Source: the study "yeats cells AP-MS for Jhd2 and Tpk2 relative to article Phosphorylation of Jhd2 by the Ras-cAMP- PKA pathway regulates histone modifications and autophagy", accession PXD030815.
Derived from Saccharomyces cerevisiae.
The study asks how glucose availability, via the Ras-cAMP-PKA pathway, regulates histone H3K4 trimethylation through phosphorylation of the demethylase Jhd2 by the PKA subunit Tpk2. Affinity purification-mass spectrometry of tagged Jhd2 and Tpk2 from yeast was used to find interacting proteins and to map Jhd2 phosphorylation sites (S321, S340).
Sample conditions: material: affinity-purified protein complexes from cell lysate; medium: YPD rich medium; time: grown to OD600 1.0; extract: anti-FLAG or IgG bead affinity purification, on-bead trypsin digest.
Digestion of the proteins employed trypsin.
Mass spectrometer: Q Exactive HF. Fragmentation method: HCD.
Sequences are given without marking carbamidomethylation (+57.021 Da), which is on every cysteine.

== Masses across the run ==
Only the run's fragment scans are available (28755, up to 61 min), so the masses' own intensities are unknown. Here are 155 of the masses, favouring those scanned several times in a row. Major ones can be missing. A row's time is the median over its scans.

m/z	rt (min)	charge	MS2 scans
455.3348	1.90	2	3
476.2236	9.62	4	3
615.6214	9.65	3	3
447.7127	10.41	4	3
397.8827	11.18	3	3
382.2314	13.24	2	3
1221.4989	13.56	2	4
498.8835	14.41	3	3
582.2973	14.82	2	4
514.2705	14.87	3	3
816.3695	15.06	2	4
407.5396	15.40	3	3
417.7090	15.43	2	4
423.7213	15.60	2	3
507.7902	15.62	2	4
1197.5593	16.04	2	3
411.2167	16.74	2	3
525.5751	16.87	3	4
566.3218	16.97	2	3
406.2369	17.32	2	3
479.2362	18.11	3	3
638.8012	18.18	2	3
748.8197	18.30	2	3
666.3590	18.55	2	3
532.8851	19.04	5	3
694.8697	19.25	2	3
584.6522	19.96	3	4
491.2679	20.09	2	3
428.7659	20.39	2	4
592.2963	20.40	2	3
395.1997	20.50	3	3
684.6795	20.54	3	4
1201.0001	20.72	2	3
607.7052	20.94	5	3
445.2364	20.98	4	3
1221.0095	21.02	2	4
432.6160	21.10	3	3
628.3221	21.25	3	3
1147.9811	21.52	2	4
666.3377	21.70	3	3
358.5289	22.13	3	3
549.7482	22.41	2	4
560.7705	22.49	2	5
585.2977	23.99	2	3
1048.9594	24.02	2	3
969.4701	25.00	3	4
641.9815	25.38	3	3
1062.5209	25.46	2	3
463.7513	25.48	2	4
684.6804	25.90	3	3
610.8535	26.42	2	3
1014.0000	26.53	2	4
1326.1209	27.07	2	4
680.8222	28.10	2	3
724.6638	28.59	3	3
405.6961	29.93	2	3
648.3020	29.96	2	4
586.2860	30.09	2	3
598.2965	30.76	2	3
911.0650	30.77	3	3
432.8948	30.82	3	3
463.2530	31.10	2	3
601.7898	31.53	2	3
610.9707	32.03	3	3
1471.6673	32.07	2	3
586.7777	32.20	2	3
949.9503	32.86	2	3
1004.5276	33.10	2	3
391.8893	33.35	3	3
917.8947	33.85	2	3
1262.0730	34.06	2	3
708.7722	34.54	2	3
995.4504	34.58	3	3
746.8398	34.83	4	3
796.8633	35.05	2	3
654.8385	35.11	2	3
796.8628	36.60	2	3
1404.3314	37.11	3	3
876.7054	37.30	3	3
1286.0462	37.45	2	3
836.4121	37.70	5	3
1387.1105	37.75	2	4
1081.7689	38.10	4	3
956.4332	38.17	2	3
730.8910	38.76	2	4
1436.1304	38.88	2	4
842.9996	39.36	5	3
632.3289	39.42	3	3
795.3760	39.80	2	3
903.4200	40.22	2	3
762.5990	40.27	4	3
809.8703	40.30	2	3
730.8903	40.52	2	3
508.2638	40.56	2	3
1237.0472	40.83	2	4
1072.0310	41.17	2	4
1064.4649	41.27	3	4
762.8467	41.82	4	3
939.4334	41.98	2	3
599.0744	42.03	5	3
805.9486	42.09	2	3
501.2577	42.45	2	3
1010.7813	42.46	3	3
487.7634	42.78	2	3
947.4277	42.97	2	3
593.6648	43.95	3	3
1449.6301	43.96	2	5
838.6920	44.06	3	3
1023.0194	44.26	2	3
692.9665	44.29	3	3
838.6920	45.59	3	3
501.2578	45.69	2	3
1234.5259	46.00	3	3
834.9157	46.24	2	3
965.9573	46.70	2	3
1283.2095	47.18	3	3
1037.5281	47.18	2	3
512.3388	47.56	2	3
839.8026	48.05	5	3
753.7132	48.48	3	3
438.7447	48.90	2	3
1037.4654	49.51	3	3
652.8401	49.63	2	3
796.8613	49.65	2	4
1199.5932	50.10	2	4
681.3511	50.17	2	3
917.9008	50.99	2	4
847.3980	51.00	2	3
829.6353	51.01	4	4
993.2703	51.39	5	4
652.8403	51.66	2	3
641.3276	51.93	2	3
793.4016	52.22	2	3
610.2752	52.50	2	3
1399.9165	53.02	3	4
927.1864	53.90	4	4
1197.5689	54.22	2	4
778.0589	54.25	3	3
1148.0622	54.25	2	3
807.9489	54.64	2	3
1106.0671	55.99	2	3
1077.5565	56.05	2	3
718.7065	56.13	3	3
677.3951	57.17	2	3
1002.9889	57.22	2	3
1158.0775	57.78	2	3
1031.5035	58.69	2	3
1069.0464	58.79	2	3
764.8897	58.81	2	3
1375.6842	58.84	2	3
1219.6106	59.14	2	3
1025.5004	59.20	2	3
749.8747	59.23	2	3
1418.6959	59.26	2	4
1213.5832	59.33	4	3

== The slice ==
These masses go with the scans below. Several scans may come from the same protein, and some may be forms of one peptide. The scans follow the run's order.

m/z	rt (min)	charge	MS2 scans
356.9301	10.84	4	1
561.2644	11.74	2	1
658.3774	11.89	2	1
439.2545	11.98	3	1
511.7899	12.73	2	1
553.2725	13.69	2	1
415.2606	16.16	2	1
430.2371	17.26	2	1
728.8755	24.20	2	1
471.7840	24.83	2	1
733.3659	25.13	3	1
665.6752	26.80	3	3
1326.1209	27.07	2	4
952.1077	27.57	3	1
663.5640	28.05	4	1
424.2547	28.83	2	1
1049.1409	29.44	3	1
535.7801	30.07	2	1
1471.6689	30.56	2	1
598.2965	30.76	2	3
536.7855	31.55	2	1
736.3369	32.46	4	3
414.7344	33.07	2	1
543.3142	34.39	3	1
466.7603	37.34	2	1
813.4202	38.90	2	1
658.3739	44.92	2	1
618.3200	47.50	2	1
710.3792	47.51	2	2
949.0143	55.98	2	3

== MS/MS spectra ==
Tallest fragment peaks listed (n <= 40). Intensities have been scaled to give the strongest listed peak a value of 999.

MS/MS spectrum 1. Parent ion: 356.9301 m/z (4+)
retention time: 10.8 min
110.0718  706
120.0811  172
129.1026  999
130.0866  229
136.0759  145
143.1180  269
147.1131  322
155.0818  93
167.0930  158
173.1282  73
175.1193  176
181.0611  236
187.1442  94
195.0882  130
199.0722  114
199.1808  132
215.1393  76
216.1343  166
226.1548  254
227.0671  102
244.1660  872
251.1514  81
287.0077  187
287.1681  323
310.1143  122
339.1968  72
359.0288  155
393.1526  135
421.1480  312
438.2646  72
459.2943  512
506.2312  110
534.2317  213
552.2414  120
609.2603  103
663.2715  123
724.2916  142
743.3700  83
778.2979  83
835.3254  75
ID: EDGHLEDGLSKPK
Confidence in the match: 90%
Other possibilities: none in contention
Source protein: Tubulin alpha-3 chain (TUB3, P09734)
Marked peaks:
147.1131 → y1 +K
244.1660 → y2 +P
459.2943 → y4 +SK
552.2414 → b5
129.1026 → y1-H2O
130.0866 → y1-NH3
226.1548 → y2-H2O
227.0671 → b2-H2O
421.1480 → b4-H2O
534.2317 → b5-H2O
663.2715 → b6-H2O
778.2979 → b7-H2O
835.3254 → b8-H2O
167.0930 → internal-GH-CO
195.0882 → internal-GH
216.1343 → internal-SK
251.1514 → internal-HL
310.1143 → internal-DGH
110.0718 → imm(H)

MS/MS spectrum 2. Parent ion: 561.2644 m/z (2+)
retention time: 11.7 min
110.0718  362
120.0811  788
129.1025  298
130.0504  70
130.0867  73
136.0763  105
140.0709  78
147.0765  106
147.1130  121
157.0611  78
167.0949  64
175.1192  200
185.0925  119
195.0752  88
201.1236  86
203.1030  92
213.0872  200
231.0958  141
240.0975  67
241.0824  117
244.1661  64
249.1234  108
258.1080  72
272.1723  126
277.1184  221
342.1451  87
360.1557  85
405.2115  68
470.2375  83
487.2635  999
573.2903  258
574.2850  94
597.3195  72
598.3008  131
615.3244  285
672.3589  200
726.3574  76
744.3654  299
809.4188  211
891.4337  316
ID: ETFEQPSQR
Confidence in the match: 99%
Other possibilities: none in contention
Source protein: Large ribosomal subunit protein eL27A (RPL27A, P0C2H6) (or a close relative)
Marked peaks:
175.1192 → y1 +R
487.2635 → y4 +PSQ
615.3244 → y5 +Q
744.3654 → y6 +E
891.4337 → y7 +F
231.0958 → b2 +ET
470.2375 → y4-NH3
598.3008 → y5-NH3
726.3574 → y6-H2O
213.0872 → b2-H2O
360.1557 → b3-H2O
203.1030 → a2
185.0925 → internal-PS
240.0975 → internal-EQ-H2O
249.1234 → internal-TF
258.1080 → internal-EQ
277.1184 → internal-FE
120.0811 → imm(F)

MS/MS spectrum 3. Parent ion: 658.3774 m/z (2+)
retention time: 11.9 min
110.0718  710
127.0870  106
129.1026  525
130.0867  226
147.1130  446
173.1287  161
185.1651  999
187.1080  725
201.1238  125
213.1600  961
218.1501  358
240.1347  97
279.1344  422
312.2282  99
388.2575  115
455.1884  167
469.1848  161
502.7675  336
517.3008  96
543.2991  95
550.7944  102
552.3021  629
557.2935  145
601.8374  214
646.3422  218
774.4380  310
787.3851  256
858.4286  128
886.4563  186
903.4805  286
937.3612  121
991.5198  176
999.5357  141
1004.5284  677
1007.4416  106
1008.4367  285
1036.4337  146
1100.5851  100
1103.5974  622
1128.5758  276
ID: LVVTEKEEAVAK
Confidence in the match: 99%
Other possibilities: none in contention
Source protein: Large ribosomal subunit protein uL22A (RPL17A, P05740) (or a close relative)
Marked peaks:
147.1130 → y1 +K
218.1501 → y2 +A
388.2575 → y4 +AV
517.3008 → y5 +E
646.3422 → y6 +E
774.4380 → y7 +K
903.4805 → y8 +E
1004.5284 → y9 +T
502.7675 → y9++
1103.5974 → y10 +V
552.3021 → y10++
601.8374 → y11++ +V
213.1600 → b2 +LV
312.2282 → b3 +V
999.5357 → b9
129.1026 → y1-H2O
130.0867 → y1-NH3
201.1238 → y2-NH3
886.4563 → y8-NH3
543.2991 → y10-H2O++
185.1651 → a2

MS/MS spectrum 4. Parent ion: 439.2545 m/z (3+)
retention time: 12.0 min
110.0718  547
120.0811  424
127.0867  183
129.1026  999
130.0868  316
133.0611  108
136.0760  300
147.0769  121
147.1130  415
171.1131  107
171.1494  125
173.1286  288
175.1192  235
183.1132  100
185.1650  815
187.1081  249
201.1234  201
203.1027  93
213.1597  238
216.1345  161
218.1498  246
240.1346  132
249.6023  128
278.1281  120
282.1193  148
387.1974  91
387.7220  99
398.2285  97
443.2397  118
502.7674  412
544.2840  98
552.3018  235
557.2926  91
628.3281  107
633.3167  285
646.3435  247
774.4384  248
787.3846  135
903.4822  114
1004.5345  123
The same neutral mass as scan 3, at another charge and at about the same time. Recurring here: scan 3's y1, y2, y6, y7, y8, y9, y9++ and y10++.
ID: LVVTEKEEAVAK
Confidence in the match: 99%
Other possibilities: none in contention
Source protein: Large ribosomal subunit protein uL22A (RPL17A, P05740) (or a close relative)
Marked peaks:
147.1130 → y1 +K
218.1498 → y2 +A
646.3435 → y6
774.4384 → y7 +K
387.7220 → y7++
903.4822 → y8 +E
1004.5345 → y9 +T
502.7674 → y9++
552.3018 → y10++ +V
213.1597 → b2 +LV
129.1026 → y1-H2O
130.0868 → y1-NH3
201.1234 → y2-NH3
628.3281 → y6-H2O
443.2397 → y8-H2O++
185.1650 → a2
171.1131 → internal-AV

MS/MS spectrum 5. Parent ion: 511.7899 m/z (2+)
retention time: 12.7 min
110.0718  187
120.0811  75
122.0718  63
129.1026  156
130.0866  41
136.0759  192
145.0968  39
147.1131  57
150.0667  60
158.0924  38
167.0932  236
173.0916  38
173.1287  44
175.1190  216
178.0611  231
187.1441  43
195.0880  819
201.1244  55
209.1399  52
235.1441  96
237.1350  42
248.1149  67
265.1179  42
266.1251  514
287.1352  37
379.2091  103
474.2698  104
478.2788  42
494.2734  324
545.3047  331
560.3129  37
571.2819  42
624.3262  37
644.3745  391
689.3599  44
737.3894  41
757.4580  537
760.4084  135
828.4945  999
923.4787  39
ID: GHALVAGIER
Confidence in the match: 99%
Other possibilities: none in contention
Source protein: Large ribosomal subunit protein eL27A (RPL27A, P0C2H6) (or a close relative)
Marked peaks:
175.1190 → y1 +R
474.2698 → y4 +GIE
545.3047 → y5 +A
644.3745 → y6 +V
757.4580 → y7 +L
828.4945 → y8 +A
195.0880 → b2 +GH
266.1251 → b3 +A
379.2091 → b4 +L
478.2788 → b5 +V
158.0924 → y1-NH3
287.1352 → y2-NH3
248.1149 → b3-H2O
167.0932 → a2
110.0718 → imm(H)

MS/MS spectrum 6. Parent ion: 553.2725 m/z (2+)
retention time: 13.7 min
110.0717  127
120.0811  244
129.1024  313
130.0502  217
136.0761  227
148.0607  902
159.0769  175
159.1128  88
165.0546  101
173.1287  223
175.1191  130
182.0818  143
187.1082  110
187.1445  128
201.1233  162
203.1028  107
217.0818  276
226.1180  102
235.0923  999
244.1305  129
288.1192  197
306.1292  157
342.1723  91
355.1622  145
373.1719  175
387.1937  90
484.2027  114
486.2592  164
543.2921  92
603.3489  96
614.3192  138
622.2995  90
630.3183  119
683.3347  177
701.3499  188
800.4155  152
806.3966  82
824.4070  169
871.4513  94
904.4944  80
ID: DKEIQSVASE
Confidence in the match: 99%
Other possibilities: none in contention
Source protein: Elongation factor 3A (YEF3, P16521)
Marked peaks:
148.0607 → y1 +E
235.0923 → y2 +S
306.1292 → y3 +A
244.1305 → b2 +DK
373.1719 → b3 +E
486.2592 → b4 +I
614.3192 → b5 +Q
701.3499 → b6 +S
800.4155 → b7 +V
871.4513 → b8 +A
130.0502 → y1-H2O
217.0818 → y2-H2O
288.1192 → y3-H2O
387.1937 → y4-H2O
226.1180 → b2-H2O
355.1622 → b3-H2O
683.3347 → b6-H2O
342.1723 → b6-H2O++
159.0769 → internal-AS
159.1128 → internal-SV-CO
187.1082 → internal-SV

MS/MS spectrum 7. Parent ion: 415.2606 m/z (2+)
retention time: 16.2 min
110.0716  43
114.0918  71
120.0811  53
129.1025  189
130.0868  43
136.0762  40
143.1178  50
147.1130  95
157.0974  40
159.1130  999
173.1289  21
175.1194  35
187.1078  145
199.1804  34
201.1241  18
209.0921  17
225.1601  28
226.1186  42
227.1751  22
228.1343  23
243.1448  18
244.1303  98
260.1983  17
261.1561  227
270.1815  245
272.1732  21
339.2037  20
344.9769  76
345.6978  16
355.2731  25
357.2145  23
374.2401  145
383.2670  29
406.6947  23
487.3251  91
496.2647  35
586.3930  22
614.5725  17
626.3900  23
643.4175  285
ID: SVGVIINK
Confidence in the match: 99%
Other possibilities: none in contention
Source protein: Large ribosomal subunit protein eL21A (RPL21A, Q02753) (or a close relative)
Marked peaks:
147.1130 → y1 +K
261.1561 → y2 +N
374.2401 → y3 +I
487.3251 → y4 +I
586.3930 → y5 +V
643.4175 → y6 +G
187.1078 → b2 +SV
244.1303 → b3 +G
129.1025 → y1-H2O
130.0868 → y1-NH3
243.1448 → y2-H2O
357.2145 → y3-NH3
626.3900 → y6-NH3
226.1186 → b3-H2O
159.1130 → a2
157.0974 → internal-VG
199.1804 → internal-II-CO
227.1751 → internal-II
228.1343 → internal-IN
270.1815 → internal-GVI
383.2670 → internal-GVII

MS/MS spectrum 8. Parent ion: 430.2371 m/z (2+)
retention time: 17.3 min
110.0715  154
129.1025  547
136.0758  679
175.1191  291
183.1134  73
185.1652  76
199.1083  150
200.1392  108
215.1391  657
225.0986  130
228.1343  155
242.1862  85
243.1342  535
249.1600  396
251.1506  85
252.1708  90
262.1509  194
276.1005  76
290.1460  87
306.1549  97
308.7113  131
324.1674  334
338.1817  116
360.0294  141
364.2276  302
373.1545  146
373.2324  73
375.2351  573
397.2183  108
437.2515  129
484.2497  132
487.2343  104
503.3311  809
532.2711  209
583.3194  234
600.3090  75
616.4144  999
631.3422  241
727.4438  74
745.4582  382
ID: LYVSHIQ
Confidence in the match: 70%
Other possibilities: none in contention
Source protein: Large ribosomal subunit protein uL22A (RPL17A, P05740) (or a close relative), if the peptide is right
Marked peaks:
397.2183 → y3 +HIQ
484.2497 → y4 +S
583.3194 → y5 +V
600.3090 → b5
243.1342 → y2-NH3
249.1600 → a2
306.1549 → internal-VSH-H2O
324.1674 → internal-VSH
338.1817 → internal-SHI
437.2515 → internal-VSHI
110.0715 → imm(H)
136.0758 → imm(Y)

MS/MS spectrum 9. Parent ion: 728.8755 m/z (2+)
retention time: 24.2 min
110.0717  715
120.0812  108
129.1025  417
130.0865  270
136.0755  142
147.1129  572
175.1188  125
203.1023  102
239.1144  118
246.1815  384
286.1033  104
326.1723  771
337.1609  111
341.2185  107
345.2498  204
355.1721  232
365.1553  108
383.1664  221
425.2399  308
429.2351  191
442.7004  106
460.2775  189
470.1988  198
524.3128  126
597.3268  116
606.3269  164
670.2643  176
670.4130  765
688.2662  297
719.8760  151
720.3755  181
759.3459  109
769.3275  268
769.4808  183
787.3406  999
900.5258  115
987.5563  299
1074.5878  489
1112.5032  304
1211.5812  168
ID: GSTHSSMVPIDVVK
Confidence in the match: 99%
Other possibilities: none in contention
Source protein: Mitochondrial phosphate carrier protein (MIR1, P23641)
Marked peaks:
147.1129 → y1 +K
246.1815 → y2 +V
345.2498 → y3 +V
460.2775 → y4 +D
670.4130 → y6 +PI
769.4808 → y7 +V
900.5258 → y8 +M
987.5563 → y9 +S
1074.5878 → y10 +S
606.3269 → y11++ +H
383.1664 → b4
470.1988 → b5 +S
688.2662 → b7 +SM
787.3406 → b8 +V
442.7004 → b9++ +P
1112.5032 → b11 +ID
1211.5812 → b12 +V
129.1025 → y1-H2O
130.0865 → y1-NH3
597.3268 → y11-H2O++
365.1553 → b4-H2O
670.2643 → b7-H2O
769.3275 → b8-H2O
355.1721 → a4
759.3459 → a8
719.8760 → prec-H2O++
239.1144 → internal-TH
326.1723 → internal-PID
425.2399 → internal-VPID
110.0717 → imm(H)
720.3755 → prec-H2O++ M+1

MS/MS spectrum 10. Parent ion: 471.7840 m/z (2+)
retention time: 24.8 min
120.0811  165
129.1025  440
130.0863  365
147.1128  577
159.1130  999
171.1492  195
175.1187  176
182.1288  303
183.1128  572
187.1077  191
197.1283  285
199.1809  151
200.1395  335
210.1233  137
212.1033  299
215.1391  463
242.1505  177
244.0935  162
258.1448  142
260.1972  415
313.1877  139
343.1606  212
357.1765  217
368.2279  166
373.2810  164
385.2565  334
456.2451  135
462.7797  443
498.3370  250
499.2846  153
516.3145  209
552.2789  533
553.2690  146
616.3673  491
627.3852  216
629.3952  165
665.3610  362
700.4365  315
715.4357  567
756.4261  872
ID: QVVNELLK
Confidence in the match: 99%
Other possibilities: none in contention
Source protein: Elongation factor 3A (YEF3, P16521)
Marked peaks:
147.1128 → y1 +K
260.1972 → y2 +L
373.2810 → y3 +L
616.3673 → y5 +NE
715.4357 → y6 +V
129.1025 → y1-H2O
130.0863 → y1-NH3
210.1233 → b2-H2O
552.2789 → b5-H2O
665.3610 → b6-H2O
200.1395 → a2
462.7797 → prec-H2O++
313.1877 → internal-VVN
343.1606 → internal-VNE
357.1765 → internal-NEL
456.2451 → internal-VNEL

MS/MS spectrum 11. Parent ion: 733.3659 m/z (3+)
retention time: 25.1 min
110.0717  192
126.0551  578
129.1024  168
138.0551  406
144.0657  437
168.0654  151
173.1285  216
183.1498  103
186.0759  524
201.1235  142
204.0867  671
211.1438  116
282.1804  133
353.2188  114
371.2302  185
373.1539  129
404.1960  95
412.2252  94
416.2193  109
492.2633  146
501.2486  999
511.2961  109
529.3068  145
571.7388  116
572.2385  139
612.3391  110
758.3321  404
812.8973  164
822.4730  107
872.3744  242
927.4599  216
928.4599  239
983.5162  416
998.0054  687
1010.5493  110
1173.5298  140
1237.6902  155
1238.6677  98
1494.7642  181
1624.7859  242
ID: KLEPSGPISTINPCPPCK with O-linked sugar of composition HexNAc1 (+203.079 Da) (unlocalised)
Confidence in the match: 90%
Other possibilities: none in contention
Marked peaks:
404.1960 → y3 +PCK
501.2486 → y4 +P
758.3321 → y6 +PC
872.3744 → y7 +N
1173.5298 → y10 +STI
1624.7859 → y15
812.8973 → y15++
371.2302 → b3 +KLE
612.3391 → b6 +PSG
822.4730 → b8 +PI
1010.5493 → b10 +ST
1237.6902 → b12 +IN
1494.7642 → b14 +PC
129.1024 → y1-H2O
353.2188 → b3-H2O
138.0551 → ox HexNAc fragment
144.0657 → ox HexNAc fragment
168.0654 → ox HexNAc-2H2O
186.0759 → ox HexNAc-H2O
204.0867 → ox HexNAc
998.0054 → Y0++
173.1285 → internal-IS-CO
183.1498 → internal-PI-CO
201.1235 → internal-IS
211.1438 → internal-PI

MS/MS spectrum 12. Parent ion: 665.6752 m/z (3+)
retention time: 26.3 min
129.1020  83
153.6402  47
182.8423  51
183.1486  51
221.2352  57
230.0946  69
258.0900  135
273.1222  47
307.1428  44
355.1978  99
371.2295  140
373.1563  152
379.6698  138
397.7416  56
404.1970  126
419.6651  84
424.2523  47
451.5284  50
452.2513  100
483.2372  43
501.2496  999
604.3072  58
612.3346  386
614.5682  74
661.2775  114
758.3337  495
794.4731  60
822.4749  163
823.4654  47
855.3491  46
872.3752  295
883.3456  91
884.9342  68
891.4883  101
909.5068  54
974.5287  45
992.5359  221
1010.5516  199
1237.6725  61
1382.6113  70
ID: KLEPSGPISTINPCPPCK
Confidence in the match: 99%
Other possibilities: none in contention
Marked peaks:
307.1428 → y2 +CK
404.1970 → y3 +P
501.2496 → y4 +P
661.2775 → y5 +C
758.3337 → y6 +P
379.6698 → y6++
872.3752 → y7 +N
371.2295 → b3 +KLE
612.3346 → b6 +PSG
355.1978 → b7++ +P
822.4749 → b8 +I
909.5068 → b9 +S
1010.5516 → b10 +T
1237.6725 → b12 +IN
129.1020 → y1-H2O
483.2372 → y4-H2O
855.3491 → y7-NH3
891.4883 → b9-H2O
992.5359 → b10-H2O
794.4731 → a8
230.0946 → internal-PC-CO
258.0900 → internal-PC
452.2513 → internal-PSGPI

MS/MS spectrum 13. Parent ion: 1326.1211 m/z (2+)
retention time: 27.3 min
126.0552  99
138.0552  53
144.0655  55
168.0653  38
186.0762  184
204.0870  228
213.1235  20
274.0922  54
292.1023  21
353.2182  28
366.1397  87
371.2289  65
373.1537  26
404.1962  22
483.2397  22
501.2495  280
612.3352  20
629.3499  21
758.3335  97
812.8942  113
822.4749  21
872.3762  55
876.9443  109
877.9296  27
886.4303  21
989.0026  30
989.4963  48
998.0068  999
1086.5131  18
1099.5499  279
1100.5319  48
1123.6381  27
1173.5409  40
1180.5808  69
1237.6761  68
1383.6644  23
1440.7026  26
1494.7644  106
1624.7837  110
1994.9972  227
ID: KLEPSGPISTINPCPPCK, carrying O-linked sugar of composition HexNAc1Hex1NeuAc1 (+656.228 Da) at an undetermined site
Confidence in the match: 90%
Other possibilities: none in contention
Marked peaks:
404.1962 → y3 +PCK
501.2495 → y4 +P
758.3335 → y6 +PC
872.3762 → y7 +N
1086.5131 → y9 +TI
1173.5409 → y10 +S
1440.7026 → y13 +GPI
1624.7837 → y15 +PS
812.8942 → y15++
371.2289 → b3 +KLE
612.3352 → b6 +PSG
822.4749 → b8 +PI
1123.6381 → b11 +STI
1237.6761 → b12 +N
1494.7644 → b14 +PC
483.2397 → y4-H2O
353.2182 → b3-H2O
138.0552 → ox HexNAc fragment
144.0655 → ox HexNAc fragment
168.0653 → ox HexNAc-2H2O
186.0762 → ox HexNAc-H2O
204.0870 → ox HexNAc
274.0922 → ox NeuAc-H2O
292.1023 → ox NeuAc
366.1397 → ox HexHexNAc
998.0068 → Y0++
1099.5499 → Y1++
1994.9972 → Y0

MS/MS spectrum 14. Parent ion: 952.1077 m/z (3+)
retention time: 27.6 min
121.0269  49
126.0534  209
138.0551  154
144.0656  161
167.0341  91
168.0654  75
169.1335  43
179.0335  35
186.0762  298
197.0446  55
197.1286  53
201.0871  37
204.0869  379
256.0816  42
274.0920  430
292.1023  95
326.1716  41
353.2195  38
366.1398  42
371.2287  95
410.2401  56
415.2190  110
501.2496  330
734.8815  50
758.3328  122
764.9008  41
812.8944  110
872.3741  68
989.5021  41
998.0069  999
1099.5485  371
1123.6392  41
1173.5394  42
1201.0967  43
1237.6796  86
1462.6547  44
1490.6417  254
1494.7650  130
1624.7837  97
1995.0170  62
ID: unknown

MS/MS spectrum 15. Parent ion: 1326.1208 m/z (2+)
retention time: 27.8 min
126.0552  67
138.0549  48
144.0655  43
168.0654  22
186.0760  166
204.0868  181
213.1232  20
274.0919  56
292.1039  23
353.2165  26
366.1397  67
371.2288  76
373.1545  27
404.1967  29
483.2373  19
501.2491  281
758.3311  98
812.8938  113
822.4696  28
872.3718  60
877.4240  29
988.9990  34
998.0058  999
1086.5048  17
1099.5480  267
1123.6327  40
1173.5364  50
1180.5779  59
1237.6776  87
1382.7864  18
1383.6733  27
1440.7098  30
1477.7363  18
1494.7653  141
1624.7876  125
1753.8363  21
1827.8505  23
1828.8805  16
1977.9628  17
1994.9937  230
ID: KLEPSGPISTINPCPPCK plus O-linked sugar of composition HexNAc1Hex1NeuAc1 (+656.228 Da), site not determined
Confidence in the match: 90%
Other possibilities: none in contention
Marked peaks:
404.1967 → y3 +PCK
501.2491 → y4 +P
758.3311 → y6 +PC
872.3718 → y7 +N
1086.5048 → y9 +TI
1173.5364 → y10 +S
1383.6733 → y12 +PI
1440.7098 → y13 +G
1624.7876 → y15 +PS
812.8938 → y15++
1753.8363 → y16 +E
877.4240 → y16++
371.2288 → b3 +KLE
822.4696 → b8
1123.6327 → b11 +STI
1237.6776 → b12 +N
1494.7653 → b14 +PC
483.2373 → y4-H2O
353.2165 → b3-H2O
1477.7363 → b14-NH3
138.0549 → ox HexNAc fragment
144.0655 → ox HexNAc fragment
168.0654 → ox HexNAc-2H2O
186.0760 → ox HexNAc-H2O
204.0868 → ox HexNAc
274.0919 → ox NeuAc-H2O
292.1039 → ox NeuAc
366.1397 → ox HexHexNAc
998.0058 → Y0++
1099.5480 → Y1++
1994.9937 → Y0

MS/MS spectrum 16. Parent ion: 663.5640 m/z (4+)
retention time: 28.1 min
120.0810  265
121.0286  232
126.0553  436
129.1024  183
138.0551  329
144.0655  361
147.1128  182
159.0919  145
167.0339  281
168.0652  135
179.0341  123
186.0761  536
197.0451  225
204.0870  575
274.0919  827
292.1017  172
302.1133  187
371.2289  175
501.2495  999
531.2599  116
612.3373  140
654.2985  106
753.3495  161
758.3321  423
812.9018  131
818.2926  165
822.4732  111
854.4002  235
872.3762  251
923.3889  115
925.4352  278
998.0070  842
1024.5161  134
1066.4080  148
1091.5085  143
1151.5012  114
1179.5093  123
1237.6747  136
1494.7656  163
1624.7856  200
ID: KLEPSGPISTINPCPPCK and O-linked sugar of composition HexNAc1Hex1NeuAc1 (+656.228 Da), position not fixed by the fragments
Confidence in the match: 90%
Other possibilities: none in contention
Marked peaks:
147.1128 → y1 +K
501.2495 → y4 +PPC
758.3321 → y6 +PC
872.3762 → y7 +N
1624.7856 → y15
812.9018 → y15++
371.2289 → b3 +KLE
612.3373 → b6 +PSG
822.4732 → b8 +PI
1237.6747 → b12
1494.7656 → b14 +PC
129.1024 → y1-H2O
138.0551 → ox HexNAc fragment
144.0655 → ox HexNAc fragment
168.0652 → ox HexNAc-2H2O
186.0761 → ox HexNAc-H2O
204.0870 → ox HexNAc
274.0919 → ox NeuAc-H2O
292.1017 → ox NeuAc
998.0070 → Y0++

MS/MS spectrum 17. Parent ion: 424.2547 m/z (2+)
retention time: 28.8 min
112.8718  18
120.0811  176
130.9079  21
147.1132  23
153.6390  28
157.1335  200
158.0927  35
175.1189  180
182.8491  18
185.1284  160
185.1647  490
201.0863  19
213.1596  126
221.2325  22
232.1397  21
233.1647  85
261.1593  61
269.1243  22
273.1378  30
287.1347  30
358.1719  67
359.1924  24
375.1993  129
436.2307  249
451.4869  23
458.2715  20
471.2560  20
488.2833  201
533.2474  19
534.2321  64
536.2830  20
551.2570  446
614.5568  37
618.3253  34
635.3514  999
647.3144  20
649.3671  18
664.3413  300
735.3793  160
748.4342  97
ID: VIFLAER
Confidence in the match: 99%
Other possibilities: none in contention
Source protein: Small ribosomal subunit protein eS7B (RPS7B, P48164) (or a close relative)
Marked peaks:
175.1189 → y1 +R
375.1993 → y3 +AE
488.2833 → y4 +L
635.3514 → y5 +F
748.4342 → y6 +I
213.1596 → b2 +VI
158.0927 → y1-NH3
287.1347 → y2-NH3
358.1719 → y3-NH3
471.2560 → y4-NH3
618.3253 → y5-NH3
185.1647 → a2
157.1335 → internal-LA-CO
185.1284 → internal-LA
201.0863 → internal-AE
233.1647 → internal-IF-CO
261.1593 → internal-IF
120.0811 → imm(F)

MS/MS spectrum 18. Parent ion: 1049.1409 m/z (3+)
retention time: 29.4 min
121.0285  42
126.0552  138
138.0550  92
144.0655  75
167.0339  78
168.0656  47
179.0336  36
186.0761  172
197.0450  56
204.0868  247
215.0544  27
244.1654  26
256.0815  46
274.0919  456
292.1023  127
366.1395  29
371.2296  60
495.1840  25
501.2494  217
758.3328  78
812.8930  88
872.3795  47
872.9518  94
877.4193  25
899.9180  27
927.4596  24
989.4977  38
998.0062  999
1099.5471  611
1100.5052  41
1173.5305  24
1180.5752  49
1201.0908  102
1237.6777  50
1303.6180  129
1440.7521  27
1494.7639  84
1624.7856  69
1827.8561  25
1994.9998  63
ID: unidentified

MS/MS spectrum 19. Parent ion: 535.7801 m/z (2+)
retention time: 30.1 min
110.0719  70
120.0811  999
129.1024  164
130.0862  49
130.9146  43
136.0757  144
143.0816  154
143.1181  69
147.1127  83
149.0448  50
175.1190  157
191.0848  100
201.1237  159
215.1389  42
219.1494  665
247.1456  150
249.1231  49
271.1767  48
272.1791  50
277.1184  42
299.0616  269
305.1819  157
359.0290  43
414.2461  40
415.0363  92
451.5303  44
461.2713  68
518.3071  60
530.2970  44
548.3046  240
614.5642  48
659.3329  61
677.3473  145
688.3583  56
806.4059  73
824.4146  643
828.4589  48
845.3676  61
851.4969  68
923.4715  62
ID: FVFESGVGTK
Confidence in the match: 99%
Other possibilities: none in contention
Source protein: Elongation factor 3A (YEF3, P16521)
Marked peaks:
147.1127 → y1 +K
305.1819 → y3 +GT
461.2713 → y5 +GV
548.3046 → y6 +S
677.3473 → y7 +E
824.4146 → y8 +F
247.1456 → b2 +FV
129.1024 → y1-H2O
130.0862 → y1-NH3
530.2970 → y6-H2O
659.3329 → y7-H2O
806.4059 → y8-H2O
219.1494 → a2
249.1231 → internal-FE-CO
277.1184 → internal-FE
120.0811 → imm(F)

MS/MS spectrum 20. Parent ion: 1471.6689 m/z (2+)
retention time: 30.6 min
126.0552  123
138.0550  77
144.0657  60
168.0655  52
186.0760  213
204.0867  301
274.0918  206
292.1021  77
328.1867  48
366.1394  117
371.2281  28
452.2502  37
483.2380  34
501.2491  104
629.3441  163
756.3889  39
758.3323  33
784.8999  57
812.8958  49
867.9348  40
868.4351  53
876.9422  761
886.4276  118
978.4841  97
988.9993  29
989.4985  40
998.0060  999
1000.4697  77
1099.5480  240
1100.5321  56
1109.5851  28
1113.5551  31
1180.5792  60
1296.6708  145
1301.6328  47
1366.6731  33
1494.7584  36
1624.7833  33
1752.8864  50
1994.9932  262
ID: unassigned

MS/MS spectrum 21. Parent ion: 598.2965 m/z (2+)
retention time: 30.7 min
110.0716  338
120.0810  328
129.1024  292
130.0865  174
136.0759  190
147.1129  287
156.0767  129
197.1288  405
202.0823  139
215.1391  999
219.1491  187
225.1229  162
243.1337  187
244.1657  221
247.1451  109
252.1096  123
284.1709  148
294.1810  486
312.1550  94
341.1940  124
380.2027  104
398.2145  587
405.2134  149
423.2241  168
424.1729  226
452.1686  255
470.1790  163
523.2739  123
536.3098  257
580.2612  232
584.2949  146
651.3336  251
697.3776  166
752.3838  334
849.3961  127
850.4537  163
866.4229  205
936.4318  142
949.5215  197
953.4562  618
ID: ELSNTDLEFK
Confidence in the match: 99%
Other possibilities: none in contention
Source protein: Elongation factor 3A (YEF3, P16521)
Marked peaks:
147.1129 → y1 +K
294.1810 → y2 +F
423.2241 → y3 +E
536.3098 → y4 +L
651.3336 → y5 +D
752.3838 → y6 +T
866.4229 → y7 +N
953.4562 → y8 +S
243.1337 → b2 +EL
129.1024 → y1-H2O
130.0865 → y1-NH3
405.2134 → y3-H2O
849.3961 → y7-NH3
936.4318 → y8-NH3
225.1229 → b2-H2O
312.1550 → b3-H2O
215.1391 → a2
202.0823 → internal-SN
120.0810 → imm(F)

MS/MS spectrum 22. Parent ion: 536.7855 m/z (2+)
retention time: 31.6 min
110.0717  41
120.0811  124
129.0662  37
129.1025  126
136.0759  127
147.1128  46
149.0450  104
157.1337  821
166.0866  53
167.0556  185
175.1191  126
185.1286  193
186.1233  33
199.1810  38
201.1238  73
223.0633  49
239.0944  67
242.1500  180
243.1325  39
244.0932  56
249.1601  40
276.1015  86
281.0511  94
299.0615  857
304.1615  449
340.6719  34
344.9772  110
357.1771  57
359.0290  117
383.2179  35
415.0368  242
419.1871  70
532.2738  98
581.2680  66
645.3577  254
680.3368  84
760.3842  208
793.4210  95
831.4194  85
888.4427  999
ID: AIGADLIDER
Confidence in the match: 99%
Other possibilities: none in contention
Source protein: Elongation factor 3A (YEF3, P16521)
Marked peaks:
175.1191 → y1 +R
304.1615 → y2 +E
419.1871 → y3 +D
532.2738 → y4 +I
645.3577 → y5 +L
760.3842 → y6 +D
831.4194 → y7 +A
888.4427 → y8 +G
185.1286 → b2 +AI
242.1500 → b3 +G
157.1337 → a2
129.0662 → internal-GA
244.0932 → internal-GAD
357.1771 → internal-IGAD

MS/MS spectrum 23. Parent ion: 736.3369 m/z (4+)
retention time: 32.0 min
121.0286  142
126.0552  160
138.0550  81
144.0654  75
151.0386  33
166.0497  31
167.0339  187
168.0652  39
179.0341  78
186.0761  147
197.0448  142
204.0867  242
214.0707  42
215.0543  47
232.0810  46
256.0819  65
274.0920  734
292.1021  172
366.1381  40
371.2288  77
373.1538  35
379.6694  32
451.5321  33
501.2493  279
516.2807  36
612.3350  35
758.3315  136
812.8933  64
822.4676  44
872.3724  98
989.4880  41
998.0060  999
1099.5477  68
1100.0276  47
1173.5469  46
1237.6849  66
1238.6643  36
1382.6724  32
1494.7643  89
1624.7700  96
ID: unidentified

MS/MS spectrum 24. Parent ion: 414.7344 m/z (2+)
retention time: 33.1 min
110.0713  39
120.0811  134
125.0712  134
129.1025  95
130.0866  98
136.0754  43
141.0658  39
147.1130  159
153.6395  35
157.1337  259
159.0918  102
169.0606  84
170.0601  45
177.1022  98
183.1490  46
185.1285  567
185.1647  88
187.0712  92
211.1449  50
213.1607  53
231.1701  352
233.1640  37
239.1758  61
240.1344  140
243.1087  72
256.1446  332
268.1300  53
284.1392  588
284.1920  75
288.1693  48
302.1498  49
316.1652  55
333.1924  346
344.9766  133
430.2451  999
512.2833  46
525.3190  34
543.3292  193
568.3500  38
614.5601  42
ID: EGVLPWK
Confidence in the match: 99%
Other possibilities: none in contention
Source protein: High-affinity hexose transporter HXT6 (HXT6, P39003) (or a close relative)
Marked peaks:
147.1130 → y1 +K
333.1924 → y2 +W
430.2451 → y3 +P
543.3292 → y4 +L
187.0712 → b2 +EG
129.1025 → y1-H2O
130.0866 → y1-NH3
316.1652 → y2-NH3
525.3190 → y4-H2O
169.0606 → b2-H2O
268.1300 → b3-H2O
159.0918 → imm(W)

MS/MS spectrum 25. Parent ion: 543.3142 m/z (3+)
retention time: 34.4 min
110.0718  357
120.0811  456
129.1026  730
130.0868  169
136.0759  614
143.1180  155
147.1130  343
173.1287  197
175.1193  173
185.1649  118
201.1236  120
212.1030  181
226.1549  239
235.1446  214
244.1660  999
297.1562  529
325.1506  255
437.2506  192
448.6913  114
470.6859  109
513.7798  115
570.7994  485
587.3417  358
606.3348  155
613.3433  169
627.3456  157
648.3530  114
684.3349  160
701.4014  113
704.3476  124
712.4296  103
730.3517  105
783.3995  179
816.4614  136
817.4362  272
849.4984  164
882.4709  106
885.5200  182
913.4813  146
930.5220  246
ID: QGGVLPNIHQNLLPK
Confidence in the match: 90%
Other possibilities: none in contention
Source protein: Histone H2A.1 (HTA1, P04911) (or a close relative)
Marked peaks:
147.1130 → y1 +K
244.1660 → y2 +P
712.4296 → y6
849.4984 → y7 +H
587.3417 → y10++ +PNI
129.1026 → y1-H2O
130.0868 → y1-NH3
226.1549 → y2-H2O
325.1506 → b4-NH3
437.2506 → b5-H2O
648.3530 → b7-H2O
513.7798 → b10-H2O++
570.7994 → b11-H2O++
627.3456 → b12-H2O++
704.3476 → internal-PNIHQN
110.0718 → imm(H)

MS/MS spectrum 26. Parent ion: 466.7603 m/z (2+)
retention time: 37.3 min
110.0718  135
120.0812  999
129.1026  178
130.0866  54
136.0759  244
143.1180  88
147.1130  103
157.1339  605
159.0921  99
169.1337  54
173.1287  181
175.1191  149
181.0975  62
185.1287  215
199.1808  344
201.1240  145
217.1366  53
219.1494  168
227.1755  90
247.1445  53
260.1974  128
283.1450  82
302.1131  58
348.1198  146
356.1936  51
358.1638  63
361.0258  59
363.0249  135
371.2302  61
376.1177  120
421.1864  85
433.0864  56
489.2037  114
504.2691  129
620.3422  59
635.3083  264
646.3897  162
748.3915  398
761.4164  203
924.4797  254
ID: ALLMDELK
Confidence in the match: 99%
Other possibilities: none in contention
Source protein: Protein phosphatase PP2A regulatory subunit A (TPD3, P31383)
Marked peaks:
147.1130 → y1 +K
260.1974 → y2 +L
504.2691 → y4 +DE
635.3083 → y5 +M
748.3915 → y6 +L
185.1287 → b2 +AL
129.1026 → y1-H2O
130.0866 → y1-NH3
371.2302 → y3-H2O
157.1339 → a2
358.1638 → internal-DEL
376.1177 → internal-MDE
489.2037 → internal-LMDE

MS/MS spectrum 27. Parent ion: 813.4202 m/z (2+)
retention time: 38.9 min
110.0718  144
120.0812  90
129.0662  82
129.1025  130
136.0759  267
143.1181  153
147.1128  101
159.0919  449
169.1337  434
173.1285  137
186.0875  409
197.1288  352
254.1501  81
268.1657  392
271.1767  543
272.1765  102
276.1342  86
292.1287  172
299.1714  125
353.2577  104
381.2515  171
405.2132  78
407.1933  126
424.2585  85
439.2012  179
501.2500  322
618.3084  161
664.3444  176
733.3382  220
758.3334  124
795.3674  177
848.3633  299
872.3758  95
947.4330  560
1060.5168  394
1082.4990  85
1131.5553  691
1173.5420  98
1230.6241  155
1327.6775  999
ID: GAGLPVAIVDDQDEVK
Confidence in the match: 99%
Other possibilities: none in contention
Source protein: Protein YGP1 (YGP1, P38616)
Marked peaks:
147.1128 → y1 +K
618.3084 → y5
733.3382 → y6 +D
848.3633 → y7 +D
947.4330 → y8 +V
1060.5168 → y9 +I
1131.5553 → y10 +A
1230.6241 → y11 +V
1327.6775 → y12 +P
664.3444 → y12++
129.0662 → b2 +GA
186.0875 → b3 +G
299.1714 → b4 +L
129.1025 → y1-H2O
271.1767 → a4
169.1337 → internal-PV-CO
197.1288 → internal-PV
268.1657 → internal-GLP
381.2515 → internal-LPVA

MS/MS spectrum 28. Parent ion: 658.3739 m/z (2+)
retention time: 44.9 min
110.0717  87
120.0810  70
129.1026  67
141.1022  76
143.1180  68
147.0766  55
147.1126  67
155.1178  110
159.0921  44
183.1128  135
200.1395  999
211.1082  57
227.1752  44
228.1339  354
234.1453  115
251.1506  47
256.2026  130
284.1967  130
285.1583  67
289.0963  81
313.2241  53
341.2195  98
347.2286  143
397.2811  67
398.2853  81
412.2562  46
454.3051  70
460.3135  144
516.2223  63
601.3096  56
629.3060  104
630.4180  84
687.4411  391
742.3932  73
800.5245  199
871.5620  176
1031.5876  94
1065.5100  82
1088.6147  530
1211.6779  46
ID: NIGCAIGGIILSK
Confidence in the match: 99%
Other possibilities: none in contention
Source protein: High-affinity hexose transporter HXT6 (HXT6, P39003) (or a close relative)
Marked peaks:
147.1126 → y1 +K
234.1453 → y2 +S
347.2286 → y3 +L
460.3135 → y4 +I
630.4180 → y6 +GI
687.4411 → y7 +G
800.5245 → y8 +I
871.5620 → y9 +A
1031.5876 → y10 +C
1088.6147 → y11 +G
228.1339 → b2 +NI
285.1583 → b3 +G
516.2223 → b5 +CA
629.3060 → b6 +I
129.1026 → y1-H2O
211.1082 → b2-NH3
200.1395 → a2
601.3096 → a6
227.1752 → internal-II
284.1967 → internal-GII
289.0963 → internal-GCA
341.2195 → internal-IGGI
397.2811 → internal-GIIL

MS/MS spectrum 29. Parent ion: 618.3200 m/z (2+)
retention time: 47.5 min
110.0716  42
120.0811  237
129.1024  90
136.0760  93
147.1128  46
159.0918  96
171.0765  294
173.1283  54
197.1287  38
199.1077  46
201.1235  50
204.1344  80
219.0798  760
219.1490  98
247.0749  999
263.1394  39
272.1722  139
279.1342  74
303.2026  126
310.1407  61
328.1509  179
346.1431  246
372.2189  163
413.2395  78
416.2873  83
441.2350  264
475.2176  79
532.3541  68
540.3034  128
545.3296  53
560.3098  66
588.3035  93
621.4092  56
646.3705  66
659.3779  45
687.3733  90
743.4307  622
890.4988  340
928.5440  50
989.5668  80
ID: DMVFPTEIVGK
Confidence in the match: 99%
Other possibilities: none in contention
Source protein: Small ribosomal subunit protein eS7B (RPS7B, P48164)
Marked peaks:
147.1128 → y1 +K
204.1344 → y2 +G
303.2026 → y3 +V
416.2873 → y4 +I
545.3296 → y5 +E
743.4307 → y7 +PT
372.2189 → y7++
890.4988 → y8 +F
989.5668 → y9 +V
247.0749 → b2 +DM
346.1431 → b3 +V
129.1024 → y1-H2O
219.0798 → a2
199.1077 → internal-PT
310.1407 → internal-PTE-H2O
328.1509 → internal-PTE
441.2350 → internal-PTEI
475.2176 → internal-FPTE
540.3034 → internal-PTEIV
120.0811 → imm(F)

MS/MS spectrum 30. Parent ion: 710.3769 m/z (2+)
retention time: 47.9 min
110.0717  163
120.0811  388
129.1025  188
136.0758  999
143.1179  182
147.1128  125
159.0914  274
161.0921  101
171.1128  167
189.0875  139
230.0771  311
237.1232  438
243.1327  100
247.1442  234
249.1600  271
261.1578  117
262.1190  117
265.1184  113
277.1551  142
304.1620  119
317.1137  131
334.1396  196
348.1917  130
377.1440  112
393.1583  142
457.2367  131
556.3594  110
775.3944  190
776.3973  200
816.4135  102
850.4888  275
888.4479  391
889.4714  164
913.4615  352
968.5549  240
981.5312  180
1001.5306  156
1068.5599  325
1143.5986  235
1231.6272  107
ID: YIAAIGADLIDER
Confidence in the match: 99%
Other possibilities: none in contention
Source protein: Elongation factor 3A (YEF3, P16521)
Marked peaks:
304.1620 → y2 +ER
888.4479 → y8
1001.5306 → y9 +I
1143.5986 → y11 +AA
277.1551 → b2 +YI
348.1917 → b3 +A
775.3944 → b8
249.1600 → a2
136.0758 → imm(Y)

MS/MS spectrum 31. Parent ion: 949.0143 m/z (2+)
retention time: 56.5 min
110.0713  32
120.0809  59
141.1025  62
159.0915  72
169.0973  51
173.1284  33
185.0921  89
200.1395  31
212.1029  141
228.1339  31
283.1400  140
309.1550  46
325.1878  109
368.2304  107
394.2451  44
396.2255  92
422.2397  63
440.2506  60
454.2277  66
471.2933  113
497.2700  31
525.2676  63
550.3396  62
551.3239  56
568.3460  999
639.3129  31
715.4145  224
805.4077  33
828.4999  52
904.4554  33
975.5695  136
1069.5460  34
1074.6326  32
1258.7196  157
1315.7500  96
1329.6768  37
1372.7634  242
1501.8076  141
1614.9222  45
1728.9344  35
ID: APNLEGGPSVFIFPPNIK
Confidence in the match: 99%
Other possibilities: none in contention
Marked peaks:
471.2933 → y4
568.3460 → y5 +P
715.4145 → y6 +F
828.4999 → y7 +I
975.5695 → y8 +F
1074.6326 → y9 +V
1258.7196 → y11 +PS
1315.7500 → y12 +G
1372.7634 → y13 +G
1501.8076 → y14 +E
1728.9344 → y16 +NL
169.0973 → b2 +AP
283.1400 → b3 +N
396.2255 → b4 +L
525.2676 → b5 +E
639.3129 → b7 +GG
1329.6768 → b13
551.3239 → y5-NH3
904.4554 → b10-H2O
141.1025 → a2
368.2304 → a4
497.2700 → a5
185.0921 → internal-PS
200.1395 → internal-NL-CO
212.1029 → internal-PN
228.1339 → internal-NL
309.1550 → internal-PPN
325.1878 → internal-PNL
422.2397 → internal-PPNI
454.2277 → internal-PNLE
120.0809 → imm(F)

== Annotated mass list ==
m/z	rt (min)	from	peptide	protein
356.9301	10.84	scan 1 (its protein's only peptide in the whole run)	EDGHLEDGLSKPK	TUB3 (rests on one peptide)
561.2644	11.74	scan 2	ETFEQPSQR	RPL27A (or a close relative)
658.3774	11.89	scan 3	LVVTEKEEAVAK	RPL17A (or a close relative)
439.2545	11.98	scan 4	LVVTEKEEAVAK	RPL17A (or a close relative)
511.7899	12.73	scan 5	GHALVAGIER	RPL27A (or a close relative)
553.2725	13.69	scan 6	DKEIQSVASE	YEF3
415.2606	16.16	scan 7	SVGVIINK	RPL21A (or a close relative)
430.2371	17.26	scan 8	LYVSHIQ (uncertain)	RPL17A (or a close relative), if the peptide is right
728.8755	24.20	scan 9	GSTHSSMVPIDVVK	MIR1
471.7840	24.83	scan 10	QVVNELLK	YEF3
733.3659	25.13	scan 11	KLEPSGPISTINPCPPCK and O-linked sugar of composition HexNAc1 (+203.079 Da), position not fixed by the fragments	-
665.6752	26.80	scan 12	KLEPSGPISTINPCPPCK	-
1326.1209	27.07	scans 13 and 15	KLEPSGPISTINPCPPCK plus O-linked sugar of composition HexNAc1Hex1NeuAc1 (+656.228 Da), site not determined	-
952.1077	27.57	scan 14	unassigned	-
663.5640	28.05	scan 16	KLEPSGPISTINPCPPCK with O-linked sugar of composition HexNAc1Hex1NeuAc1 (+656.228 Da) (unlocalised)	-
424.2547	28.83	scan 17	VIFLAER	RPS7B (or a close relative)
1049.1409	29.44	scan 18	unassigned	-
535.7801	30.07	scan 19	FVFESGVGTK	YEF3
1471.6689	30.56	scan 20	unassigned	-
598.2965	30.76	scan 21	ELSNTDLEFK	YEF3
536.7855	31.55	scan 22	AIGADLIDER	YEF3
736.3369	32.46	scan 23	unassigned	-
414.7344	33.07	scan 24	EGVLPWK	HXT6 (or a close relative)
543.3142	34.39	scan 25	QGGVLPNIHQNLLPK	HTA1 (or a close relative)
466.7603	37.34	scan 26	ALLMDELK	TPD3
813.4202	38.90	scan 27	GAGLPVAIVDDQDEVK	YGP1
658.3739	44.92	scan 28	NIGCAIGGIILSK	HXT6 (or a close relative)
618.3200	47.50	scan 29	DMVFPTEIVGK	RPS7B
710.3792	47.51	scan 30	YIAAIGADLIDER	YEF3
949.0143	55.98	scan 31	APNLEGGPSVFIFPPNIK	-

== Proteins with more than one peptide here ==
- Scans 2 and 5: 2 peptides of Large ribosomal subunit protein eL27A (RPL27A, P0C2H6). These scans cover residues 39-48 and 99-107 of its 136 residues. Each could also come from a close relative.
- Scans 6, 10, 19, 21, 22 and 30: 6 peptides of Elongation factor 3A (YEF3, P16521). These scans cover residues 103-112, 343-350, 364-376, 511-520 and 640-649 of its 1044 residues.
- Scans 17 and 29: 2 peptides of Small ribosomal subunit protein eS7B (RPS7B, P48164). These scans cover residues 90-96 and 128-138 of its 190 residues. 1 of the peptides could also come from a close relative.
- Scans 24 and 28: 2 peptides of High-affinity hexose transporter HXT6 (HXT6, P39003). These scans cover residues 123-135 and 530-536 of its 570 residues. Each could also come from a close relative.